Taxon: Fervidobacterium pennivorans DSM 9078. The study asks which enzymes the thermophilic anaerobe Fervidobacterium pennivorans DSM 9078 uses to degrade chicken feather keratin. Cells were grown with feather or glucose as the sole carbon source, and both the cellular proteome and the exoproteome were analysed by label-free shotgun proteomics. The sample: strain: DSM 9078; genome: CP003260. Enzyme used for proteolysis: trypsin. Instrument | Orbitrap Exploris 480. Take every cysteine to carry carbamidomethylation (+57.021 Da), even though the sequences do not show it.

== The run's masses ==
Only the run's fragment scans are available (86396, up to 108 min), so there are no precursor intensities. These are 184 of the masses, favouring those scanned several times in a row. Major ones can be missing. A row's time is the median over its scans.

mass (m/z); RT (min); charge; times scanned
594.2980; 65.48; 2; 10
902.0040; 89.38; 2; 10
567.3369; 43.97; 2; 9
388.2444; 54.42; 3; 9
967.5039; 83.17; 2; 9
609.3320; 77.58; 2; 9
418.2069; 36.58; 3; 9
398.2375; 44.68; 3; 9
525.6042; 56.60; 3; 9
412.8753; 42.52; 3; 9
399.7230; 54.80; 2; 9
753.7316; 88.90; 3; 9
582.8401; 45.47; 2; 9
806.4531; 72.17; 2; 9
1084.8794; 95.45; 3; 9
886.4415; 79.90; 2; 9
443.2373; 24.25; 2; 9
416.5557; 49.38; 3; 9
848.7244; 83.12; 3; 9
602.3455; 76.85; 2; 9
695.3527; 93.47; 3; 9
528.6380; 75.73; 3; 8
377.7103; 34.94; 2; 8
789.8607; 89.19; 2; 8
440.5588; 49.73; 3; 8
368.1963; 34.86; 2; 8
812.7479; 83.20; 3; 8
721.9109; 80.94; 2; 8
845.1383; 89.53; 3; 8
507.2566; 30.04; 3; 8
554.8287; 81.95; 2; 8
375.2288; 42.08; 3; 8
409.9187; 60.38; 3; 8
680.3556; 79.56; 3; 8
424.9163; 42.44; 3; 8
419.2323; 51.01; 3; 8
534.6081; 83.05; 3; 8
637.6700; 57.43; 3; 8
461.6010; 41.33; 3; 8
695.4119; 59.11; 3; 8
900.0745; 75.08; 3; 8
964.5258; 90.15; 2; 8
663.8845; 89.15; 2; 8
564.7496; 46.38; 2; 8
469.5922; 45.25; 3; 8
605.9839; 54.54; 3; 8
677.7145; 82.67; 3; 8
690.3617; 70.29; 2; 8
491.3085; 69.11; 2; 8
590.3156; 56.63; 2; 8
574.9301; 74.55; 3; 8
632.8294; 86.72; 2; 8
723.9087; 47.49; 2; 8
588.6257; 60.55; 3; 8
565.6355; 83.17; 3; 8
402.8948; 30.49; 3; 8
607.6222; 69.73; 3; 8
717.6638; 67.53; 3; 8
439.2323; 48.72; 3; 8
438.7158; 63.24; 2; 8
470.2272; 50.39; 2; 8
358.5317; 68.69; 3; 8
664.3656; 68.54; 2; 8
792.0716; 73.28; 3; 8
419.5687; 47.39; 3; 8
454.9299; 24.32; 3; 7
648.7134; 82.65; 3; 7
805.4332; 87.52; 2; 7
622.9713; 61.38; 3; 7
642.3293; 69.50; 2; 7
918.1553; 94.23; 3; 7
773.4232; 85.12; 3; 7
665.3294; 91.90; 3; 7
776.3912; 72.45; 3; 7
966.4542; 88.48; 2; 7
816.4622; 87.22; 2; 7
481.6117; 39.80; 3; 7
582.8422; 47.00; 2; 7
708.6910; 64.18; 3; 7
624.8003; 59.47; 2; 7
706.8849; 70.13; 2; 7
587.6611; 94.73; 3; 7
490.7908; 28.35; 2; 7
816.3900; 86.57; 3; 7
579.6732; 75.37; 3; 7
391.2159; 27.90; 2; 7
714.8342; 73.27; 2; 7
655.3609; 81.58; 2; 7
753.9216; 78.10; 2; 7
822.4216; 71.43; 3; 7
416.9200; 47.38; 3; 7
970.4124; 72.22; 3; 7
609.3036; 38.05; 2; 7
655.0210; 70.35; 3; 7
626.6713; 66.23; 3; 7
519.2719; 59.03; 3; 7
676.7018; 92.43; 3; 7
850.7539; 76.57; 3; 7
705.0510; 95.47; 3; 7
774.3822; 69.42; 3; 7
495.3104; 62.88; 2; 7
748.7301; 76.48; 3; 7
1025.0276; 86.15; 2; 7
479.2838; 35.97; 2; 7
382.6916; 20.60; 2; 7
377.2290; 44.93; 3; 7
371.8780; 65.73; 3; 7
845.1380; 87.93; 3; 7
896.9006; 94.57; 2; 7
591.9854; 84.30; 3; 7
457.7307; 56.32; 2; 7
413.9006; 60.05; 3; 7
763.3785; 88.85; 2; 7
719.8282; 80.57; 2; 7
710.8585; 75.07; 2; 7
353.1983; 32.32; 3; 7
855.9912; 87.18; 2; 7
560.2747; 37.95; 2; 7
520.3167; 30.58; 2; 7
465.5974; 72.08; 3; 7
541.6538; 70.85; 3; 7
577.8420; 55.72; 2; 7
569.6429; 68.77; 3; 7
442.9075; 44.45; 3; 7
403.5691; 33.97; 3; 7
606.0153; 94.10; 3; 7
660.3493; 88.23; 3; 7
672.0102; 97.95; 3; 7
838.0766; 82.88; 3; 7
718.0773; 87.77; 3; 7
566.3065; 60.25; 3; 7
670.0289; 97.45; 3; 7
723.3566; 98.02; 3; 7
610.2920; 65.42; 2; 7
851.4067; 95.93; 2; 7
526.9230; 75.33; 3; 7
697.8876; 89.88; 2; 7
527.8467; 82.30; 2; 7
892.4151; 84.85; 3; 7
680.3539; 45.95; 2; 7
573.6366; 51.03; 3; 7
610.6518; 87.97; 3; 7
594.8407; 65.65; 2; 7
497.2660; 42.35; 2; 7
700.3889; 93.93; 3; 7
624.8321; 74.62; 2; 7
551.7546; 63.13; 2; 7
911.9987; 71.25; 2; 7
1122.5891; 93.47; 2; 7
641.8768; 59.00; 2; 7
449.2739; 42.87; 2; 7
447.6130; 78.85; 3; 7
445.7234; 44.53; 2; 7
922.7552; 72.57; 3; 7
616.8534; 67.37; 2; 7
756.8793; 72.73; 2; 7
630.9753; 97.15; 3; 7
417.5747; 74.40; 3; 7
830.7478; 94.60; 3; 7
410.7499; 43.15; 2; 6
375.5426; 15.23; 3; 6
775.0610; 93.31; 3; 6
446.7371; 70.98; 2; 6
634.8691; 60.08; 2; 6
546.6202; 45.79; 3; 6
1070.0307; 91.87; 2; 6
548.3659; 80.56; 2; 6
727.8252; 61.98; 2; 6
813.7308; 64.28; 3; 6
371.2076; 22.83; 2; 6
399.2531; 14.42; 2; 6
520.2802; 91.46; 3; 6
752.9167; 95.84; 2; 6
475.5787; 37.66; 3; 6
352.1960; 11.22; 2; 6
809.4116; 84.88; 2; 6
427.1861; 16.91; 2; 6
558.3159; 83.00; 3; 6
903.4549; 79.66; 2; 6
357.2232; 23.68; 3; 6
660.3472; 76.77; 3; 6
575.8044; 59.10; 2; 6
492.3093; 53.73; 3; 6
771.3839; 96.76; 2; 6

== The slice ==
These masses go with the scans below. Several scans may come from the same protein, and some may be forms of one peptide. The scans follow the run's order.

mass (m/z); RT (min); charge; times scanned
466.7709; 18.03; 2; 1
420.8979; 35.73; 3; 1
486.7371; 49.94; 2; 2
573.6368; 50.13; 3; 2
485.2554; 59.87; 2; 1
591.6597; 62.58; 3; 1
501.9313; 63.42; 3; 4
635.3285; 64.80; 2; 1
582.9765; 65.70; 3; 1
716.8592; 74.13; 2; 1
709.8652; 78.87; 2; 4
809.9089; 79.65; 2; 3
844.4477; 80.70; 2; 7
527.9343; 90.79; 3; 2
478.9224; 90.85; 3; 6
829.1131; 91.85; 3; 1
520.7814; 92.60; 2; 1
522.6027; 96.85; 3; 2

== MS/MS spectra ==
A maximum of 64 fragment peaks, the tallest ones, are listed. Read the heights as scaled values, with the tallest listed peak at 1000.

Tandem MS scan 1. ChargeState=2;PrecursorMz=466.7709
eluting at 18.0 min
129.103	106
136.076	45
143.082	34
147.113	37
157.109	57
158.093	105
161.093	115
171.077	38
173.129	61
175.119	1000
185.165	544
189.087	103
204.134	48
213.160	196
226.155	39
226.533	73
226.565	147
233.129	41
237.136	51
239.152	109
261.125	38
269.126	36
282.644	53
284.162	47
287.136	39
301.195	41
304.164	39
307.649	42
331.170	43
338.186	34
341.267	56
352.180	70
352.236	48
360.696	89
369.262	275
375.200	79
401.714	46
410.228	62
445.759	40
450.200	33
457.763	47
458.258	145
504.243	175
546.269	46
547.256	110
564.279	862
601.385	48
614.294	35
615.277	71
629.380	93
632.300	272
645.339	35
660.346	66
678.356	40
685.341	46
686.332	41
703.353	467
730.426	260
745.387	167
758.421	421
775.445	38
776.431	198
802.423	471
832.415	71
Matched peaks: 136.08 (immonium Y), 157.11 (y1-H2O), 158.09 (y1-NH3), 175.12 (y1), 185.17 (a2), 213.16 (b2), 233.13 (internal PY-CO), 261.13 (internal PY), 282.64 (y4 2+), 287.14 (y2-NH3), 304.16 (y2), 341.27 (a3), 352.18 (y5-NH3 2+), 352.24 (b3-NH3), 360.70 (y5 2+), 369.26 (b3), 401.71 (y6-NH3 2+), 410.23 (y6 2+), 450.20 (y3-NH3), 457.76 (p-H2O 2+), 458.26 (p-NH3 2+), 546.27 (y4-H2O), 547.26 (y4-NH3), 564.28 (y4), 601.39 (a5), 629.38 (b5), 703.35 (y5-NH3), 730.43 (a6), 758.42 (b6), 802.42 (y6-NH3)
First choice: IVRPYER 80%
Protein: Membrane protease subunit, stomatin/prohibitin (Ferpe_0943, H9UC10), if the peptide is right
Probably mixed in: TSLQEAER, 2+, precursor 467.24. Ions: 189.09 (b2), 375.20 (y3), 504.24 (y4), 632.30 (y5), 745.39 (y6), 832.42 (y7)

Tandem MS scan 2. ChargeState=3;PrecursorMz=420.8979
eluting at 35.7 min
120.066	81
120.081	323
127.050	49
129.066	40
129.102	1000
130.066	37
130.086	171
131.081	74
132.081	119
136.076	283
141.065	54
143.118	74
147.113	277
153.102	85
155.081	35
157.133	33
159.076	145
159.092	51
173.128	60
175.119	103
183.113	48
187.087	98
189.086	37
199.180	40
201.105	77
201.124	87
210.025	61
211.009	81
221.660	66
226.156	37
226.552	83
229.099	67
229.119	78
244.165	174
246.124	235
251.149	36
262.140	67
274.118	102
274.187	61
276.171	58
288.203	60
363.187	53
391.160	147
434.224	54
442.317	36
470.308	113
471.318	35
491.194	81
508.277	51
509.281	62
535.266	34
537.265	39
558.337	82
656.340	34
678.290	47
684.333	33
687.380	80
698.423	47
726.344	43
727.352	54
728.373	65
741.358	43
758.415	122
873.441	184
Matched peaks: 129.10 (y1-H2O), 130.09 (y1-NH3), 147.11 (y1), 262.14 (y2), 363.19 (y3), 434.22 (y4), 442.32 (a4), 470.31 (b4), 678.29 (y6), 698.42 (b6)
First choice: LRTVLDEATDK 90%
Protein: Membrane protease subunit, stomatin/prohibitin (Ferpe_0943, H9UC10)
Probably mixed in: SWIDAETRPGK, 3+, precursor 420.55. Ions: 274.12 (b2), 558.34 (y5), 687.38 (y6), 758.42 (y7), 873.44 (y8)

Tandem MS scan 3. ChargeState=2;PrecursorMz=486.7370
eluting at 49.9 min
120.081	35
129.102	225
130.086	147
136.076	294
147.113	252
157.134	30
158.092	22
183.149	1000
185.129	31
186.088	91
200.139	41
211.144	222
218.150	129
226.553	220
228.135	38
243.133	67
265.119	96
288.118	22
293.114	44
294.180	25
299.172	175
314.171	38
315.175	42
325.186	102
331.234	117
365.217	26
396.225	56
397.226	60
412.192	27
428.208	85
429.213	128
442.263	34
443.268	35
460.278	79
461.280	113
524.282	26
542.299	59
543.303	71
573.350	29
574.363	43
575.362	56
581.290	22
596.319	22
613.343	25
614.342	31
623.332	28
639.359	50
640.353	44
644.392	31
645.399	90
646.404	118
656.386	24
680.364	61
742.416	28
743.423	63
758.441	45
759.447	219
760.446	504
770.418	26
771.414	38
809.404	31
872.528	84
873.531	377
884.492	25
Matched peaks: 120.08 (immonium F), 129.10 (y1-H2O), 130.09 (y1-NH3), 136.08 (immonium Y), 147.11 (y1), 265.12 (a2), 293.11 (b2), 294.18 (y2), 365.22 (y3), 581.29 (y5), 680.36 (y6), 809.40 (y7)
First choice: YEVTDAFK 85%
Protein: Membrane protease subunit, stomatin/prohibitin (Ferpe_0943, H9UC10)

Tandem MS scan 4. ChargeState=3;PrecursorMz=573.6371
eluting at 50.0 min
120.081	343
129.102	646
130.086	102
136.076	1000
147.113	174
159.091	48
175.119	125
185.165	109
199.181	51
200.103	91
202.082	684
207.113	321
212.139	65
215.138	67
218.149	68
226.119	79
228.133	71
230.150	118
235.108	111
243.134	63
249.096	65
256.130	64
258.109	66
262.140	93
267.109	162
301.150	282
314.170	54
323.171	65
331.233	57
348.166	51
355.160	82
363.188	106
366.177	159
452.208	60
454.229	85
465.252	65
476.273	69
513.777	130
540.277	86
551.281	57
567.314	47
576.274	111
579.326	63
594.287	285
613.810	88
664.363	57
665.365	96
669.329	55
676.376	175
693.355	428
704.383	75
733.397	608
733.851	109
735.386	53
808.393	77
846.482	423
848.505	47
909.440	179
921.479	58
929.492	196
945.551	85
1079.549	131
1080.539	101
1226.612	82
Matched peaks: 249.10 (b2-H2O), 262.14 (y2), 267.11 (b2), 323.17 (internal PPQ), 348.17 (b3-H2O), 355.16 (internal PQE), 363.19 (y3), 366.18 (b3), 454.23 (internal PQEV), 465.25 (y8 2+), 476.27 (y4), 513.78 (y9 2+), 551.28 (internal PPQEV), 567.31 (internal PQEVI), 576.27 (b5-H2O), 594.29 (b5), 613.81 (b11-NH3 2+), 664.36 (internal PPQEVI), 665.37 (a6), 693.36 (b6), 704.38 (y6), 929.49 (y8), 1226.61 (b11-NH3)
First choice: EHVIDVPPQEVITKD 99%
Protein: Membrane protease subunit, stomatin/prohibitin (Ferpe_0943, H9UC10)

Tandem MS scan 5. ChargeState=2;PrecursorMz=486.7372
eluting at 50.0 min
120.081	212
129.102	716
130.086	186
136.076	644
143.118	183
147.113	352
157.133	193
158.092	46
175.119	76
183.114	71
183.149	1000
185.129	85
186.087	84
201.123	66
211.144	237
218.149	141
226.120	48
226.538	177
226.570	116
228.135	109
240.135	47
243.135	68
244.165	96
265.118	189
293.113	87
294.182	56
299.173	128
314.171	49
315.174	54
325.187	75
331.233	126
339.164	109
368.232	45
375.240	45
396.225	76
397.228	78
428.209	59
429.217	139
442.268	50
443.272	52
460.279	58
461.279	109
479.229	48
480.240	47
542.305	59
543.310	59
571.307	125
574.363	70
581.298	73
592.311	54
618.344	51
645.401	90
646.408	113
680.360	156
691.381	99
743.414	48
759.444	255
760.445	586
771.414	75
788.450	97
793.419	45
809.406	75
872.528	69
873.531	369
The same precursor as scan 3 and at about the same time. Shared peaks include that scan's b2, y1, y2, y5, y6 and y7.
Matched peaks: 120.08 (immonium F), 129.10 (y1-H2O), 130.09 (y1-NH3), 136.08 (immonium Y), 147.11 (y1), 265.12 (a2), 293.11 (b2), 294.18 (y2), 480.24 (y4), 581.30 (y5), 680.36 (y6), 809.41 (y7)
First choice: YEVTDAFK 90%
Protein: Membrane protease subunit, stomatin/prohibitin (Ferpe_0943, H9UC10)

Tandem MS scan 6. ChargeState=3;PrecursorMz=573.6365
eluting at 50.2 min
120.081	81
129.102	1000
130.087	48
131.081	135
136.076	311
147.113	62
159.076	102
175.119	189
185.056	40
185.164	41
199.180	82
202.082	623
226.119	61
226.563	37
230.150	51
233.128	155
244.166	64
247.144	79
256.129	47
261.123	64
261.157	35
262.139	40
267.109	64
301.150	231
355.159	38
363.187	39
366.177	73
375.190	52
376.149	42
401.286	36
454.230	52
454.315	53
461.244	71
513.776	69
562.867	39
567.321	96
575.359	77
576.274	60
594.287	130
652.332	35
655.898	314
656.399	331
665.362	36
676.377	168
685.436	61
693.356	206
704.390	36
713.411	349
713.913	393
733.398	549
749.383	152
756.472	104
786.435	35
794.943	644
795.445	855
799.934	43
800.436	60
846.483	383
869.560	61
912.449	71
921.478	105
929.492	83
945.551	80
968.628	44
Same precursor as scan 4 and at about the same time. Shared peaks include that scan's b2, b3, b5, b6, y2, y3, y8 and y9 2+.
Matched peaks: 262.14 (y2), 267.11 (b2), 363.19 (y3), 366.18 (b3), 513.78 (y9 2+), 576.27 (b5-H2O), 594.29 (b5), 665.36 (a6), 693.36 (b6), 929.49 (y8)
First choice: EHVIDVPPQEVITKD 90%
Protein: Membrane protease subunit, stomatin/prohibitin (Ferpe_0943, H9UC10)

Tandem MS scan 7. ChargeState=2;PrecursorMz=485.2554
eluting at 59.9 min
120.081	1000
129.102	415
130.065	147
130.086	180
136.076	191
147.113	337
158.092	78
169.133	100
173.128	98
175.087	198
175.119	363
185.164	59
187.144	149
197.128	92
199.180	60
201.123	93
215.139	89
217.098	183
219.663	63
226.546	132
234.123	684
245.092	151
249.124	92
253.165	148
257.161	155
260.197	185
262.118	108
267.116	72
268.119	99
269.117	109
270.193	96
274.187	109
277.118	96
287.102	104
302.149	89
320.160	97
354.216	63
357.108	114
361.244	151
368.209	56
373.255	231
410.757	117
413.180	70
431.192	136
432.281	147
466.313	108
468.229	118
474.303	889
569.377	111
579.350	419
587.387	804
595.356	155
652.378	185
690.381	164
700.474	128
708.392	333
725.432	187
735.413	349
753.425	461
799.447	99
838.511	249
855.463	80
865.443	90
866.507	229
Matched peaks: 120.08 (immonium F), 129.10 (y1-H2O), 130.09 (y1-NH3), 147.11 (y1), 234.12 (a2), 245.09 (b2-NH3), 260.20 (y2), 262.12 (b2), 302.15 (internal FAT-H2O), 320.16 (internal FAT), 361.24 (y3), 432.28 (y4), 579.35 (y5), 690.38 (y6-H2O), 708.39 (y6), 855.46 (y7)
First choice: NFEFATIK 99%
Protein: Membrane protease subunit, stomatin/prohibitin (Ferpe_0943, H9UC10)

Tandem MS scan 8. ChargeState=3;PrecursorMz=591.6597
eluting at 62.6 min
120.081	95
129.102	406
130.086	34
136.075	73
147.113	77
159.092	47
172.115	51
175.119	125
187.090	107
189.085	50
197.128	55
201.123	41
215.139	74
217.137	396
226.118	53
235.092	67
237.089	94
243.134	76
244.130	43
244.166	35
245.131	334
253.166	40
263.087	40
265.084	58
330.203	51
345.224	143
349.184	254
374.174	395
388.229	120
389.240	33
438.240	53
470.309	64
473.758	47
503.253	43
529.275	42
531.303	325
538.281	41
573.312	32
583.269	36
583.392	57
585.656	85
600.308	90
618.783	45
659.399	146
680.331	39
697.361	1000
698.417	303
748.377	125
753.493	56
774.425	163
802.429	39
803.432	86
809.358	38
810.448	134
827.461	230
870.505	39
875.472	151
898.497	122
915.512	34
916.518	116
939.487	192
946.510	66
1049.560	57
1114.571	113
Compared with scan 2, the neutral mass is about 512.29 Da heavier. The peaks in common include that scan's b4 and b6. Moved by the same mass: that scan's y1 to 659.40 (y5 here), y2 to 774.43 (y6 here), y3 to 875.47 (y7 here), y4 to 946.51 (y8 here).
Matched peaks: 159.09 (immonium W), 175.12 (y1), 253.17 (b2-NH3), 330.20 (y5 2+), 345.22 (y3), 438.24 (y7 2+), 470.31 (b4), 473.76 (y8 2+), 529.28 (y9-H2O 2+), 531.30 (y4), 538.28 (y9 2+), 583.39 (b5), 585.66 (p-H2O 3+), 659.40 (y5), 698.42 (b6), 774.43 (y6), 827.46 (b7), 870.51 (a8), 875.47 (y7), 898.50 (b8), 946.51 (y8), 1114.57 (b10)
First choice: LRTVLDEATDKWGIR 99%
Protein: Membrane protease subunit, stomatin/prohibitin (Ferpe_0943, H9UC10)
Probably mixed in: MLEIPPDVGGR, 2+, precursor 592.31. Ions: 245.13 (b2), 374.17 (b3), 388.23 (y4), 503.25 (y5), 600.31 (y6), 697.36 (y7), 810.45 (y8), 939.49 (y9)

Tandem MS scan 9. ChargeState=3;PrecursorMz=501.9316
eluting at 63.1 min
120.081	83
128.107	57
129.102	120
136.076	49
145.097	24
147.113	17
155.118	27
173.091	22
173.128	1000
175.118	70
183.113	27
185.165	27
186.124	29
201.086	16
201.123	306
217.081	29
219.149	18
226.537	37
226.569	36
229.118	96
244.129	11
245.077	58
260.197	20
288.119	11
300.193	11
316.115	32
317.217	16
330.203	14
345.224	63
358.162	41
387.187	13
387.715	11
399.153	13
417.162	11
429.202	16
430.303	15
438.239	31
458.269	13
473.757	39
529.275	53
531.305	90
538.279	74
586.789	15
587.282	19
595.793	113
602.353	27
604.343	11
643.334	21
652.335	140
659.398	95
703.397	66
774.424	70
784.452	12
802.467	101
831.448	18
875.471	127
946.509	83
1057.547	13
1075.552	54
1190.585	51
Compared with scan 8, this peptide measures about 269.18 Da lighter. Recurring here: scan 8's y5, y5 2+, y6, y7, y7 2+, y8, y8 2+ and y9 2+. Moved by the same mass: that scan's b4 to 201.12 (b2 here).
Matched peaks: 145.10 (internal AT-CO), 173.09 (internal AT), 173.13 (a2), 175.12 (y1), 183.11 (b2-H2O), 201.09 (internal EA), 201.12 (b2), 217.08 (internal TD), 229.12 (internal LD), 244.13 (internal DK), 245.08 (internal DE), 288.12 (internal ATD), 316.12 (internal DEA), 330.20 (y5 2+), 345.22 (y3), 358.16 (internal LDE), 387.72 (y6 2+), 417.16 (internal DEAT), 438.24 (y7 2+), 473.76 (y8 2+), 529.28 (y9-H2O 2+), 531.31 (y4), 538.28 (y9 2+), 586.79 (y10-H2O 2+), 587.28 (y10-NH3 2+), 595.79 (y10 2+), 643.33 (y11-H2O 2+), 652.34 (y11 2+), 659.40 (y5), 774.42 (y6), 875.47 (y7), 946.51 (y8), 1057.55 (y9-H2O), 1075.55 (y9), 1190.59 (y10)
First choice: TVLDEATDKWGIR 99%
Protein: Membrane protease subunit, stomatin/prohibitin (Ferpe_0943, H9UC10)

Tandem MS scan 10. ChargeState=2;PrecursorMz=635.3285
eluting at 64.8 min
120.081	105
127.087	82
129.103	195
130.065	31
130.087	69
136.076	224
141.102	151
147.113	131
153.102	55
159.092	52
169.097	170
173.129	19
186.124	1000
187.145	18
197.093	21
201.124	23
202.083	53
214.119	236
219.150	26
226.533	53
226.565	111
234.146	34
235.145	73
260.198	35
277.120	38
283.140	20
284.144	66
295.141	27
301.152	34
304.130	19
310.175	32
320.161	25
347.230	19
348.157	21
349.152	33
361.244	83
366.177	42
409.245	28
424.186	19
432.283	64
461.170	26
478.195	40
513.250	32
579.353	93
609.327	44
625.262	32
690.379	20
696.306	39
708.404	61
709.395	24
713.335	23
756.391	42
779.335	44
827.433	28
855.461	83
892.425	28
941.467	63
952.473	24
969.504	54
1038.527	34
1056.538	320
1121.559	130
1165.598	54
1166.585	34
Compared with scan 7, the neutral mass is about 300.15 Da heavier. The peaks in common include that scan's y1, y2, y3, y4, y5 and y7.
Matched peaks: 120.08 (immonium F), 129.10 (y1-H2O), 130.09 (y1-NH3), 147.11 (y1), 186.12 (a2), 197.09 (b2-NH3), 202.08 (internal SN), 214.12 (b2), 260.20 (y2), 277.12 (internal FE), 283.14 (b3-H2O), 301.15 (b3), 320.16 (internal FAT), 348.16 (internal EFA), 349.15 (internal SNF), 361.24 (y3), 424.19 (internal FEF), 432.28 (y4), 478.20 (internal SNFE), 579.35 (y5), 690.38 (y6-H2O), 855.46 (y7), 952.47 (y8-NH3), 969.50 (y8), 1038.53 (y9-H2O), 1056.54 (y9)
First choice: NVSNFEFATIK 99%
Protein: Membrane protease subunit, stomatin/prohibitin (Ferpe_0943, H9UC10)

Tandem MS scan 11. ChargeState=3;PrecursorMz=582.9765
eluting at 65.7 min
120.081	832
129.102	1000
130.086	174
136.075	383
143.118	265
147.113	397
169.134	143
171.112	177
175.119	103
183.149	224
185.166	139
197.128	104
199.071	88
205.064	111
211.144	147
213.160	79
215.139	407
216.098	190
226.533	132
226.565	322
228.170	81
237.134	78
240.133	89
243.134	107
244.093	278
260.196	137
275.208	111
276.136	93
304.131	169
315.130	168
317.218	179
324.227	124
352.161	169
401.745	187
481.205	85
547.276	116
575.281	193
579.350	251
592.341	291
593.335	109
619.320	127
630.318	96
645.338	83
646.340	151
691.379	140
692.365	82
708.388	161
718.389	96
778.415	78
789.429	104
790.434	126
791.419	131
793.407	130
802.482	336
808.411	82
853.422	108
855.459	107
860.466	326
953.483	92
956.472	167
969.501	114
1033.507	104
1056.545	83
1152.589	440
Relative to scan 10, the neutral mass is about 477.27 Da heavier. Shared peaks include that scan's y1, y2, y5, y7, y8 and y9. Shifted by that mass: that scan's b2 to 691.38 (b6 here), b3 to 778.42 (b7 here).
Matched peaks: 120.08 (immonium F), 129.10 (y1-H2O), 130.09 (y1-NH3), 136.08 (immonium Y), 147.11 (y1), 260.20 (y2), 575.28 (b5-NH3), 579.35 (y5), 691.38 (b6), 708.39 (y6), 778.42 (b7), 855.46 (y7), 969.50 (y8), 1056.55 (y9)
First choice: KSVYNVSNFEFATIK 90%
Protein: Membrane protease subunit, stomatin/prohibitin (Ferpe_0943, H9UC10)

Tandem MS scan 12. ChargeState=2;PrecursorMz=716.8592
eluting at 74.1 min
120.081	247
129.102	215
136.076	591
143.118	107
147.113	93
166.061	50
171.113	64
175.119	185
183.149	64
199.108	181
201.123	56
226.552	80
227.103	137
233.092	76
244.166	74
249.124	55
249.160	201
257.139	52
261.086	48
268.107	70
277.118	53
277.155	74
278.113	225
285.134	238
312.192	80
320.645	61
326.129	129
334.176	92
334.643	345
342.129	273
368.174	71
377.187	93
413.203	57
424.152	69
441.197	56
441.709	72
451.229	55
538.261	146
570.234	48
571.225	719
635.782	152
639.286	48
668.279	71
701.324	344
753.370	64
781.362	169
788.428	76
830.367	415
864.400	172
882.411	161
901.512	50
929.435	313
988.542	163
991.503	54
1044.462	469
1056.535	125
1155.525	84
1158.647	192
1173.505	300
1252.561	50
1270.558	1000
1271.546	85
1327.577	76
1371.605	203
Matched peaks: 120.08 (immonium F), 129.10 (y1-H2O), 136.08 (immonium Y), 147.11 (y1), 261.09 (b2-NH3), 278.11 (b2), 1056.54 (y9)
First choice: YNVSNFEFATIK 75%
Protein: Membrane protease subunit, stomatin/prohibitin (Ferpe_0943, H9UC10), if the peptide is right

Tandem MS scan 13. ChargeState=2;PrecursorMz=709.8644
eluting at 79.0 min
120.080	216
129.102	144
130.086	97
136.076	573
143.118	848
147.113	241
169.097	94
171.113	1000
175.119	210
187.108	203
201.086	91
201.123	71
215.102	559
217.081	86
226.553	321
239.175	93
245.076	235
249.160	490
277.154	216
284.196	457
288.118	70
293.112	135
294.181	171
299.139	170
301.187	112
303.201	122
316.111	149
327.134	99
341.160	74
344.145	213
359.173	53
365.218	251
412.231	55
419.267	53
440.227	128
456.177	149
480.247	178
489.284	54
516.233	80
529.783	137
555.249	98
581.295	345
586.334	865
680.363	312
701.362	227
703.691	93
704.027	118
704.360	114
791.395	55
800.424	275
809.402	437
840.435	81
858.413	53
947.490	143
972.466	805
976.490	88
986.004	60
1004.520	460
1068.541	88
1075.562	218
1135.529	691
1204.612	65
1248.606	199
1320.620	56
Against scan 5, the neutral mass is about 446.25 Da heavier. Recurring here: that scan's y1, y2, y4, y5, y6 and y7.
Matched peaks: 120.08 (immonium F), 129.10 (y1-H2O), 130.09 (y1-NH3), 136.08 (immonium Y), 143.12 (a2), 147.11 (y1), 171.11 (b2), 201.12 (internal VT), 217.08 (internal TD), 277.15 (y2-NH3), 284.20 (b3), 288.12 (internal TDA), 293.11 (internal YE), 294.18 (y2), 299.14 (internal YY-CO), 327.13 (internal YY), 365.22 (y3), 456.18 (internal YYE), 480.25 (y4), 581.30 (y5), 680.36 (y6), 791.40 (y7-H2O), 809.40 (y7), 972.47 (y8), 1135.53 (y9), 1248.61 (y10)
First choice: AVIYYEVTDAFK 99%
Protein: Membrane protease subunit, stomatin/prohibitin (Ferpe_0943, H9UC10)

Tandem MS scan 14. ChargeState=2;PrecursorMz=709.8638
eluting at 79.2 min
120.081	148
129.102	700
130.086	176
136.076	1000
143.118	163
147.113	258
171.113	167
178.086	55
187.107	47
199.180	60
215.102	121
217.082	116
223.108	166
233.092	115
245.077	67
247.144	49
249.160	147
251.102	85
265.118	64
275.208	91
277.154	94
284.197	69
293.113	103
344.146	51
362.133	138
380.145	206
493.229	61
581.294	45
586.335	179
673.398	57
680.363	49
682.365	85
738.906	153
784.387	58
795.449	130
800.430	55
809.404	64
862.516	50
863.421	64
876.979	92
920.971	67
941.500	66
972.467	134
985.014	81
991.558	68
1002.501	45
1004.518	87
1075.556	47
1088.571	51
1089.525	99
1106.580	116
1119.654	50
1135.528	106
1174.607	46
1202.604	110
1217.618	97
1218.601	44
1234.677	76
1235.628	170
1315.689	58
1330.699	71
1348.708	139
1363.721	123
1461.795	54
The same precursor as scan 13 and at about the same time. Shared peaks include that scan's b2, b3, y1, y5, y6, y7, y8 and y9.
Matched peaks: 120.08 (immonium F), 129.10 (y1-H2O), 130.09 (y1-NH3), 136.08 (immonium Y), 143.12 (a2), 147.11 (y1), 171.11 (b2), 277.15 (y2-NH3), 284.20 (b3), 493.23 (internal YEVT), 581.29 (y5), 680.36 (y6), 809.40 (y7), 972.47 (y8), 1135.53 (y9)
First choice: AVIYYEVTDAFK 99%
Protein: Membrane protease subunit, stomatin/prohibitin (Ferpe_0943, H9UC10)

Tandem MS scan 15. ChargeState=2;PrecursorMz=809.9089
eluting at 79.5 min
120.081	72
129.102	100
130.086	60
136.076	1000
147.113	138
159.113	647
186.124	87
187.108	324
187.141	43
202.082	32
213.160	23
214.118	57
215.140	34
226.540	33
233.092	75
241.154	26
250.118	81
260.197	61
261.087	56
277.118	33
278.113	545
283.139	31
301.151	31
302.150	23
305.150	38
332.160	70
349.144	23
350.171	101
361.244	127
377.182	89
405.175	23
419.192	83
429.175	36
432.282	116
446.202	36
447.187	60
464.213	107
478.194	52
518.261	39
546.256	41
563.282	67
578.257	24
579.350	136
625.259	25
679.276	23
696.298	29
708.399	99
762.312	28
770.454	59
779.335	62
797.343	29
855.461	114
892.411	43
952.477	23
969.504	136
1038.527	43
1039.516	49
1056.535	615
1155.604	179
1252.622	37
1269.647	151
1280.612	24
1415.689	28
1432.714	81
Against scan 11, this peptide measures about 128.10 Da lighter. The peaks in common include scan 11's y1, y2, y5, y6, y7, y8 and y9. Shifted by that mass: that scan's b6 to 563.28 (b5 here).
Matched peaks: 120.08 (immonium F), 129.10 (y1-H2O), 130.09 (y1-NH3), 136.08 (immonium Y), 147.11 (y1), 159.11 (a2), 186.12 (internal NV-CO), 187.11 (b2), 202.08 (internal SN), 214.12 (internal NV), 215.14 (internal TI), 250.12 (internal YN-CO), 260.20 (y2), 277.12 (internal FE), 278.11 (internal YN), 283.14 (internal NVS-H2O), 301.15 (internal NVS), 332.16 (b3-H2O), 350.17 (b3), 361.24 (y3), 377.18 (internal VYN), 432.28 (y4), 446.20 (b4-H2O), 447.19 (b4-NH3), 464.21 (b4), 478.19 (internal SNFE), 546.26 (b5-NH3), 563.28 (b5), 579.35 (y5), 708.40 (y6), 855.46 (y7), 952.48 (y8-NH3), 969.50 (y8), 1038.53 (y9-H2O), 1039.52 (y9-NH3), 1056.54 (y9), 1155.60 (y10), 1252.62 (y11-NH3), 1269.65 (y11), 1415.69 (y12-NH3), 1432.71 (y12)
First choice: SVYNVSNFEFATIK 99%
Protein: Membrane protease subunit, stomatin/prohibitin (Ferpe_0943, H9UC10)

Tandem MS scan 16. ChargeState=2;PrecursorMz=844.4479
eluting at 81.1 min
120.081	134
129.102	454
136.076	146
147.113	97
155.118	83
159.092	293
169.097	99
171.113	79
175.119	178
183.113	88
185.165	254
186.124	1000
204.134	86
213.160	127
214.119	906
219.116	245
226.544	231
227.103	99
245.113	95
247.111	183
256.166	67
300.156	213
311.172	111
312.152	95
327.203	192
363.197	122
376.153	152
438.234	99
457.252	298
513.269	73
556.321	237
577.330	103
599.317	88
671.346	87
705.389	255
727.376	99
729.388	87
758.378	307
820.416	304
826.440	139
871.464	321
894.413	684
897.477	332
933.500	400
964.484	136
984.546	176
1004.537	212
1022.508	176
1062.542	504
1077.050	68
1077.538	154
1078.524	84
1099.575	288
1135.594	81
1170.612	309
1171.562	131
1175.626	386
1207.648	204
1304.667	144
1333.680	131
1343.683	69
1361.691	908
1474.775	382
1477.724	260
Matched peaks: 171.11 (internal IG), 175.12 (y1), 185.17 (internal VI-CO), 186.12 (a2), 213.16 (internal VI), 214.12 (b2), 300.16 (internal IGE), 327.20 (b3), 363.20 (y3), 513.27 (b5), 577.33 (y5), 705.39 (y6), 820.42 (y7), 933.50 (y8), 1062.54 (y9), 1175.63 (y10), 1304.67 (y11), 1343.68 (y12-H2O), 1361.69 (y12), 1474.78 (y13)
First choice: NVIGELELDQTLTSR 99%
Protein: Membrane protease subunit, stomatin/prohibitin (Ferpe_0943, H9UC10)

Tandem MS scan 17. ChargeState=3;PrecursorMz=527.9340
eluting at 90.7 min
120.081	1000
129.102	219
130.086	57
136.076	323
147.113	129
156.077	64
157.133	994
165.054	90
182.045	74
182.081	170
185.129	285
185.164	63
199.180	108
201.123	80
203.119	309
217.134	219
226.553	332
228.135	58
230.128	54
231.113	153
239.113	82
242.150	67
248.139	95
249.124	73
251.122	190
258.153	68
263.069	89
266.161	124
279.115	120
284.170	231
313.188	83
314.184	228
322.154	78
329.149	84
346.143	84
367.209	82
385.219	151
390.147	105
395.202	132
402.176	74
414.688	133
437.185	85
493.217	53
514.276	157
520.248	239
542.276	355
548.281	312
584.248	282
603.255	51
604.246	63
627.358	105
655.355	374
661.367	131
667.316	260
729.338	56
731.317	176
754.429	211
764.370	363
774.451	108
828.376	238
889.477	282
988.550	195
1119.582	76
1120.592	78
Matched peaks: 120.08 (immonium F), 258.15 (y2-CH4SO), 322.15 (y2), 367.21 (a4), 395.20 (b4), 414.69 (y6 2+), 437.19 (y3), 514.28 (a5), 520.25 (y4-CH4SO), 542.28 (b5), 584.25 (y4), 627.36 (a6), 655.36 (b6), 667.32 (y5-CH4SO), 731.32 (y5), 754.43 (b7), 764.37 (y6-CH4SO), 828.38 (y6)
First choice: SGLHFIVPFFDRM[Oxidation] 99%
Protein: Membrane protease subunit, stomatin/prohibitin (Ferpe_0943, H9UC10)

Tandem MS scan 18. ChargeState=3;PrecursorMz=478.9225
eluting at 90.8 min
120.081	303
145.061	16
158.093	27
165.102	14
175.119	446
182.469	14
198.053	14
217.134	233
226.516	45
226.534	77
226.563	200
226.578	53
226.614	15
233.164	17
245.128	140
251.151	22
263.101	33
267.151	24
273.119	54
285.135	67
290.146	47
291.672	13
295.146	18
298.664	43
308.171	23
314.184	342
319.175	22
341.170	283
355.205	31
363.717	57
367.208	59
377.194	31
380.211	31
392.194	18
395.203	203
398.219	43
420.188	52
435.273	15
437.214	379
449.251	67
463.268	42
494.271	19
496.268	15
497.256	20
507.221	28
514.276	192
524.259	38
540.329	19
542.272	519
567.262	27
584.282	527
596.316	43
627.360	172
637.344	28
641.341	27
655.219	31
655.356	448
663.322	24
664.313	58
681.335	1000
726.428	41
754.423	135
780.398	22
Relative to scan 17, this peptide measures about 147.03 Da lighter. The peaks in common include scan 17's b4, b5, b6 and b7. Moved by the same mass: scan 17's y2 to 175.12 (y1 here), y3 to 290.15 (y2 here), y4 to 437.21 (y3 here), y5 to 584.28 (y4 here), y6 to 681.34 (y5 here).
Matched peaks: 120.08 (immonium F), 145.06 (b2), 158.09 (y1-NH3), 175.12 (y1), 217.13 (internal PF-CO), 245.13 (internal PF), 251.15 (internal LH), 263.10 (internal FD), 267.15 (internal FF-CO), 273.12 (y2-NH3), 285.14 (internal HF), 290.15 (y2), 295.15 (internal FF), 308.17 (internal GLH), 319.18 (b6-H2O 2+), 341.17 (y5 2+), 367.21 (a4), 377.19 (b4-H2O), 392.19 (internal PFF), 395.20 (b4), 398.22 (internal LHF), 420.19 (y3-NH3), 437.21 (y3), 507.22 (internal PFFD), 514.28 (a5), 524.26 (b5-H2O), 542.27 (b5), 567.26 (y4-NH3), 584.28 (y4), 627.36 (a6), 637.34 (b6-H2O), 655.36 (b6), 663.32 (y5-H2O), 664.31 (y5-NH3), 681.34 (y5), 726.43 (a7), 754.42 (b7), 780.40 (y6)
First choice: SGLHFIVPFFDR 99%
Protein: Membrane protease subunit, stomatin/prohibitin (Ferpe_0943, H9UC10)

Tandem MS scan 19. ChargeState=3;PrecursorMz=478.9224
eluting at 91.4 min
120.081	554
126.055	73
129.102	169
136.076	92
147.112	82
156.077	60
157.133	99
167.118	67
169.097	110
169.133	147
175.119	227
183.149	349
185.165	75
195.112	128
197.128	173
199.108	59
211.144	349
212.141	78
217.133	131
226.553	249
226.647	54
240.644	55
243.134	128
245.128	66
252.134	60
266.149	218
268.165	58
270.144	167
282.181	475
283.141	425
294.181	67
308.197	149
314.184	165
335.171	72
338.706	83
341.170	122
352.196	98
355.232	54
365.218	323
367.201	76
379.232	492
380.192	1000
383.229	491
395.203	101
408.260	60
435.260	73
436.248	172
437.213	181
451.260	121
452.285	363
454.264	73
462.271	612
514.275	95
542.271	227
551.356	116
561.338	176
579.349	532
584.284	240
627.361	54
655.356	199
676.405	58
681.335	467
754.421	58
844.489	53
The same precursor as scan 18. Shared peaks include that scan's b5, b6, b7, y1, y3, y4, y5 and y5 2+.
Matched peaks: 120.08 (immonium F), 175.12 (y1), 341.17 (y5 2+), 395.20 (b4), 437.21 (y3), 514.28 (a5), 542.27 (b5), 584.28 (y4), 627.36 (a6), 655.36 (b6), 681.34 (y5), 754.42 (b7)
First choice: SGLHFIVPFFDR 99%
Protein: Membrane protease subunit, stomatin/prohibitin (Ferpe_0943, H9UC10)

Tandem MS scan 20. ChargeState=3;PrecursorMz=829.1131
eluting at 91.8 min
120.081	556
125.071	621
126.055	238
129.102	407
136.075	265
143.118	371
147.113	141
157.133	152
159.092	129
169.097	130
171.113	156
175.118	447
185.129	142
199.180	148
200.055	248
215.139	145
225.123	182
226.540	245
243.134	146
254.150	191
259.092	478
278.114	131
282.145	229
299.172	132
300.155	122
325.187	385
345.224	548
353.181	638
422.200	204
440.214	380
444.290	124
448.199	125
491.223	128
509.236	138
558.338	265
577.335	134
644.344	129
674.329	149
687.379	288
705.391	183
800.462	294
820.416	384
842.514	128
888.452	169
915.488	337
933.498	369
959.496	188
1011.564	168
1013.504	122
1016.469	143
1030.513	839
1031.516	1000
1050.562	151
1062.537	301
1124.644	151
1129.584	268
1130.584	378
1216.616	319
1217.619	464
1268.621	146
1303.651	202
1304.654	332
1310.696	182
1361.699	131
Matched peaks: 157.13 (a2), 175.12 (y1), 185.13 (b2), 282.15 (internal IGE-H2O), 300.16 (internal IGE), 577.34 (y5), 687.38 (y6-H2O), 705.39 (y6), 820.42 (y7), 915.49 (y8-H2O), 933.50 (y8), 1011.56 (b9), 1062.54 (y9), 1124.64 (b10), 1304.65 (y11), 1310.70 (b12), 1361.70 (y12)
First choice: LAQ[Deamidated]TNLRNVIGELELDQTLTSR 45% / LAQTNLRN[Deamidated]VIGELELDQTLTSR 25% / LAQTN[Deamidated]LRNVIGELELDQTLTSR 25%
Protein: Membrane protease subunit, stomatin/prohibitin (Ferpe_0943, H9UC10)

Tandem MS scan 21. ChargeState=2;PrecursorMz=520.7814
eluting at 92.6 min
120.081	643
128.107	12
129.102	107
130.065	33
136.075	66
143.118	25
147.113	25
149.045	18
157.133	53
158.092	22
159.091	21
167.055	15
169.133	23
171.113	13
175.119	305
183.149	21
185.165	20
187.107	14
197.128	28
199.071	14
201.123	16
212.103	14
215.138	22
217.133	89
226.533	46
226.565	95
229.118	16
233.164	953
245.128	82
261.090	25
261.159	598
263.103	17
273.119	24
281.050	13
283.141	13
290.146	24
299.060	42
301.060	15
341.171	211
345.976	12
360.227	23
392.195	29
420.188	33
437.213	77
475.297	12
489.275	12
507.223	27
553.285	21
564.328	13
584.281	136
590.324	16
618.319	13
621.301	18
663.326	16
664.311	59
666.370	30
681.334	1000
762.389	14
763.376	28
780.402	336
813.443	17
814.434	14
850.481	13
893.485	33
Compared with scan 19, the neutral mass is about 394.20 Da lighter. Recurring here: scan 19's y1, y3, y4, y5 and y5 2+. Moved by the same mass: scan 19's b6 to 261.16 (b2 here), b7 to 360.23 (b3 here).
Matched peaks: 120.08 (immonium F), 158.09 (y1-NH3), 169.13 (internal VP-CO), 175.12 (y1), 197.13 (internal VP), 217.13 (internal PF-CO), 233.16 (a2), 245.13 (internal PF), 261.16 (b2), 263.10 (internal FD), 273.12 (y2-NH3), 290.15 (y2), 341.17 (y5 2+), 360.23 (b3), 392.20 (internal PFF), 420.19 (y3-NH3), 437.21 (y3), 507.22 (internal PFFD), 584.28 (y4), 663.33 (y5-H2O), 664.31 (y5-NH3), 681.33 (y5), 762.39 (y6-H2O), 763.38 (y6-NH3), 780.40 (y6), 893.49 (y7)
First choice: FIVPFFDR 99%
Protein: Membrane protease subunit, stomatin/prohibitin (Ferpe_0943, H9UC10)

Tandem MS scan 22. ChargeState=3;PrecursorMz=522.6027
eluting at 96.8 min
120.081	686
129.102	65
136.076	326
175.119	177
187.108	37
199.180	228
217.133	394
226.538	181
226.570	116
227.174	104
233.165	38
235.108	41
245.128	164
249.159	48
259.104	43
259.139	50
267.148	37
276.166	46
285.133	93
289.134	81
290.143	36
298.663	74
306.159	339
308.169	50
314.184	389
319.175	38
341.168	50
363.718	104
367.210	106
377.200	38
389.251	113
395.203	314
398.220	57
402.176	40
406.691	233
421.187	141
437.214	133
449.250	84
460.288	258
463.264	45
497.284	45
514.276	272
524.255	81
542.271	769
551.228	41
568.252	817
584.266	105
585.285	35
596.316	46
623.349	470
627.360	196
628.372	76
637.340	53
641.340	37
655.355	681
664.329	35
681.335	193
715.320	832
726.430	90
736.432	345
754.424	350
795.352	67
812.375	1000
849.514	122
Against scan 17, the neutral mass is about 15.99 Da lighter. Shared peaks include that scan's b4, b5, b6 and b7. Shifted by that mass: that scan's y2 to 306.16, y3 to 421.19, y4 to 568.25, y5 to 715.32, y6 to 812.38.
Matched peaks: 120.08 (immonium F), 217.13 (internal PF-CO), 245.13 (internal PF), 285.13 (internal HF), 289.13 (y2-NH3), 306.16 (y2), 308.17 (internal GLH), 319.18 (b6-H2O 2+), 367.21 (a4), 395.20 (b4), 398.22 (internal LHF), 406.69 (y6 2+), 421.19 (y3), 497.28 (internal HFIV), 514.28 (a5), 524.26 (b5-H2O), 542.27 (b5), 551.23 (y4-NH3), 568.25 (y4), 627.36 (a6), 637.34 (b6-H2O), 655.36 (b6), 715.32 (y5), 726.43 (a7), 754.42 (b7), 795.35 (y6-NH3), 812.38 (y6)
First choice: SGLHFIVPFFDRM 99%
Protein: Membrane protease subunit, stomatin/prohibitin (Ferpe_0943, H9UC10)

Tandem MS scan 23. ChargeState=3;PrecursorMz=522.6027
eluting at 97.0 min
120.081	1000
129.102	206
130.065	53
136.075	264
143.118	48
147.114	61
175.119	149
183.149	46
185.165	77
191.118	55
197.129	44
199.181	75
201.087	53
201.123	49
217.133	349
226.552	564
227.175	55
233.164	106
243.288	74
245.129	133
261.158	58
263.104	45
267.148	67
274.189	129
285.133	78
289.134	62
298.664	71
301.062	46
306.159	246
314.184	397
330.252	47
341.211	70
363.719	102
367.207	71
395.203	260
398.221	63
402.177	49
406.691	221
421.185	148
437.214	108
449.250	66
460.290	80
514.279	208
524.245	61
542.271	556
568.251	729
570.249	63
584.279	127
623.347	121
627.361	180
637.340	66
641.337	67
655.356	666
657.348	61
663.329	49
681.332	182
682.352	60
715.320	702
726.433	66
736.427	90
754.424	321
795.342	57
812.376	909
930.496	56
Same precursor as scan 22 and at about the same time. Shared peaks include that scan's b6, b7, y2, y3, y4, y5, y6 and y6 2+.
Matched peaks: 120.08 (immonium F), 197.13 (internal VP), 217.13 (internal PF-CO), 233.16 (internal FI-CO), 245.13 (internal PF), 261.16 (internal FI), 263.10 (internal FD), 285.13 (internal HF), 289.13 (y2-NH3), 306.16 (y2), 367.21 (a4), 395.20 (b4), 398.22 (internal LHF), 406.69 (y6 2+), 421.19 (y3), 514.28 (a5), 542.27 (b5), 568.25 (y4), 627.36 (a6), 637.34 (b6-H2O), 655.36 (b6), 663.33 (internal PFFDR), 715.32 (y5), 726.43 (a7), 754.42 (b7), 795.34 (y6-NH3), 812.38 (y6)
First choice: SGLHFIVPFFDRM 99%
Protein: Membrane protease subunit, stomatin/prohibitin (Ferpe_0943, H9UC10)

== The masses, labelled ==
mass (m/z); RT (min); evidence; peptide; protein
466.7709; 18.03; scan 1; IVRPYER (uncertain); Membrane protease subunit, stomatin/prohibitin (H9UC10), if the peptide is right
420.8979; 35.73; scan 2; LRTVLDEATDK; Membrane protease subunit, stomatin/prohibitin (H9UC10)
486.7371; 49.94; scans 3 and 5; YEVTDAFK; Membrane protease subunit, stomatin/prohibitin (H9UC10)
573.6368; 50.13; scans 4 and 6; EHVIDVPPQEVITKD; Membrane protease subunit, stomatin/prohibitin (H9UC10)
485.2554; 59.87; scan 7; NFEFATIK; Membrane protease subunit, stomatin/prohibitin (H9UC10)
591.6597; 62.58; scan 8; LRTVLDEATDKWGIR; Membrane protease subunit, stomatin/prohibitin (H9UC10)
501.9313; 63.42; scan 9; TVLDEATDKWGIR; Membrane protease subunit, stomatin/prohibitin (H9UC10)
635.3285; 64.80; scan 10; NVSNFEFATIK; Membrane protease subunit, stomatin/prohibitin (H9UC10)
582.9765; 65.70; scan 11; KSVYNVSNFEFATIK; Membrane protease subunit, stomatin/prohibitin (H9UC10)
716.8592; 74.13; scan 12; YNVSNFEFATIK (uncertain); Membrane protease subunit, stomatin/prohibitin (H9UC10), if the peptide is right
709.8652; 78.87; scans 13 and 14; AVIYYEVTDAFK; Membrane protease subunit, stomatin/prohibitin (H9UC10)
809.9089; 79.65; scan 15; SVYNVSNFEFATIK; Membrane protease subunit, stomatin/prohibitin (H9UC10)
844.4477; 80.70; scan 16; NVIGELELDQTLTSR; Membrane protease subunit, stomatin/prohibitin (H9UC10)
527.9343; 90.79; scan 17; SGLHFIVPFFDRM[Oxidation]; Membrane protease subunit, stomatin/prohibitin (H9UC10)
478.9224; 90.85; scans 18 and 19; SGLHFIVPFFDR; Membrane protease subunit, stomatin/prohibitin (H9UC10)
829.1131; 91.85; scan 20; LAQ[Deamidated]TNLRNVIGELELDQTLTSR (site uncertain); Membrane protease subunit, stomatin/prohibitin (H9UC10)
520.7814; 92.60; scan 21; FIVPFFDR; Membrane protease subunit, stomatin/prohibitin (H9UC10)
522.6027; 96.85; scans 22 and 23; SGLHFIVPFFDRM; Membrane protease subunit, stomatin/prohibitin (H9UC10)

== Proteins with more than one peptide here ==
- Scans 2, 3, 4, 5, 6, 7, 8, 9, 10, 11, 13, 14, 15, 16, 17, 18, 19, 20, 21, 22 and 23: 15 peptides of Membrane protease subunit, stomatin/prohibitin (Ferpe_0943, H9UC10). These scans cover residues 43-55, 62-76, 84-131 and 138-152 of its 312 residues. Scans 1 and 12 may belong here too.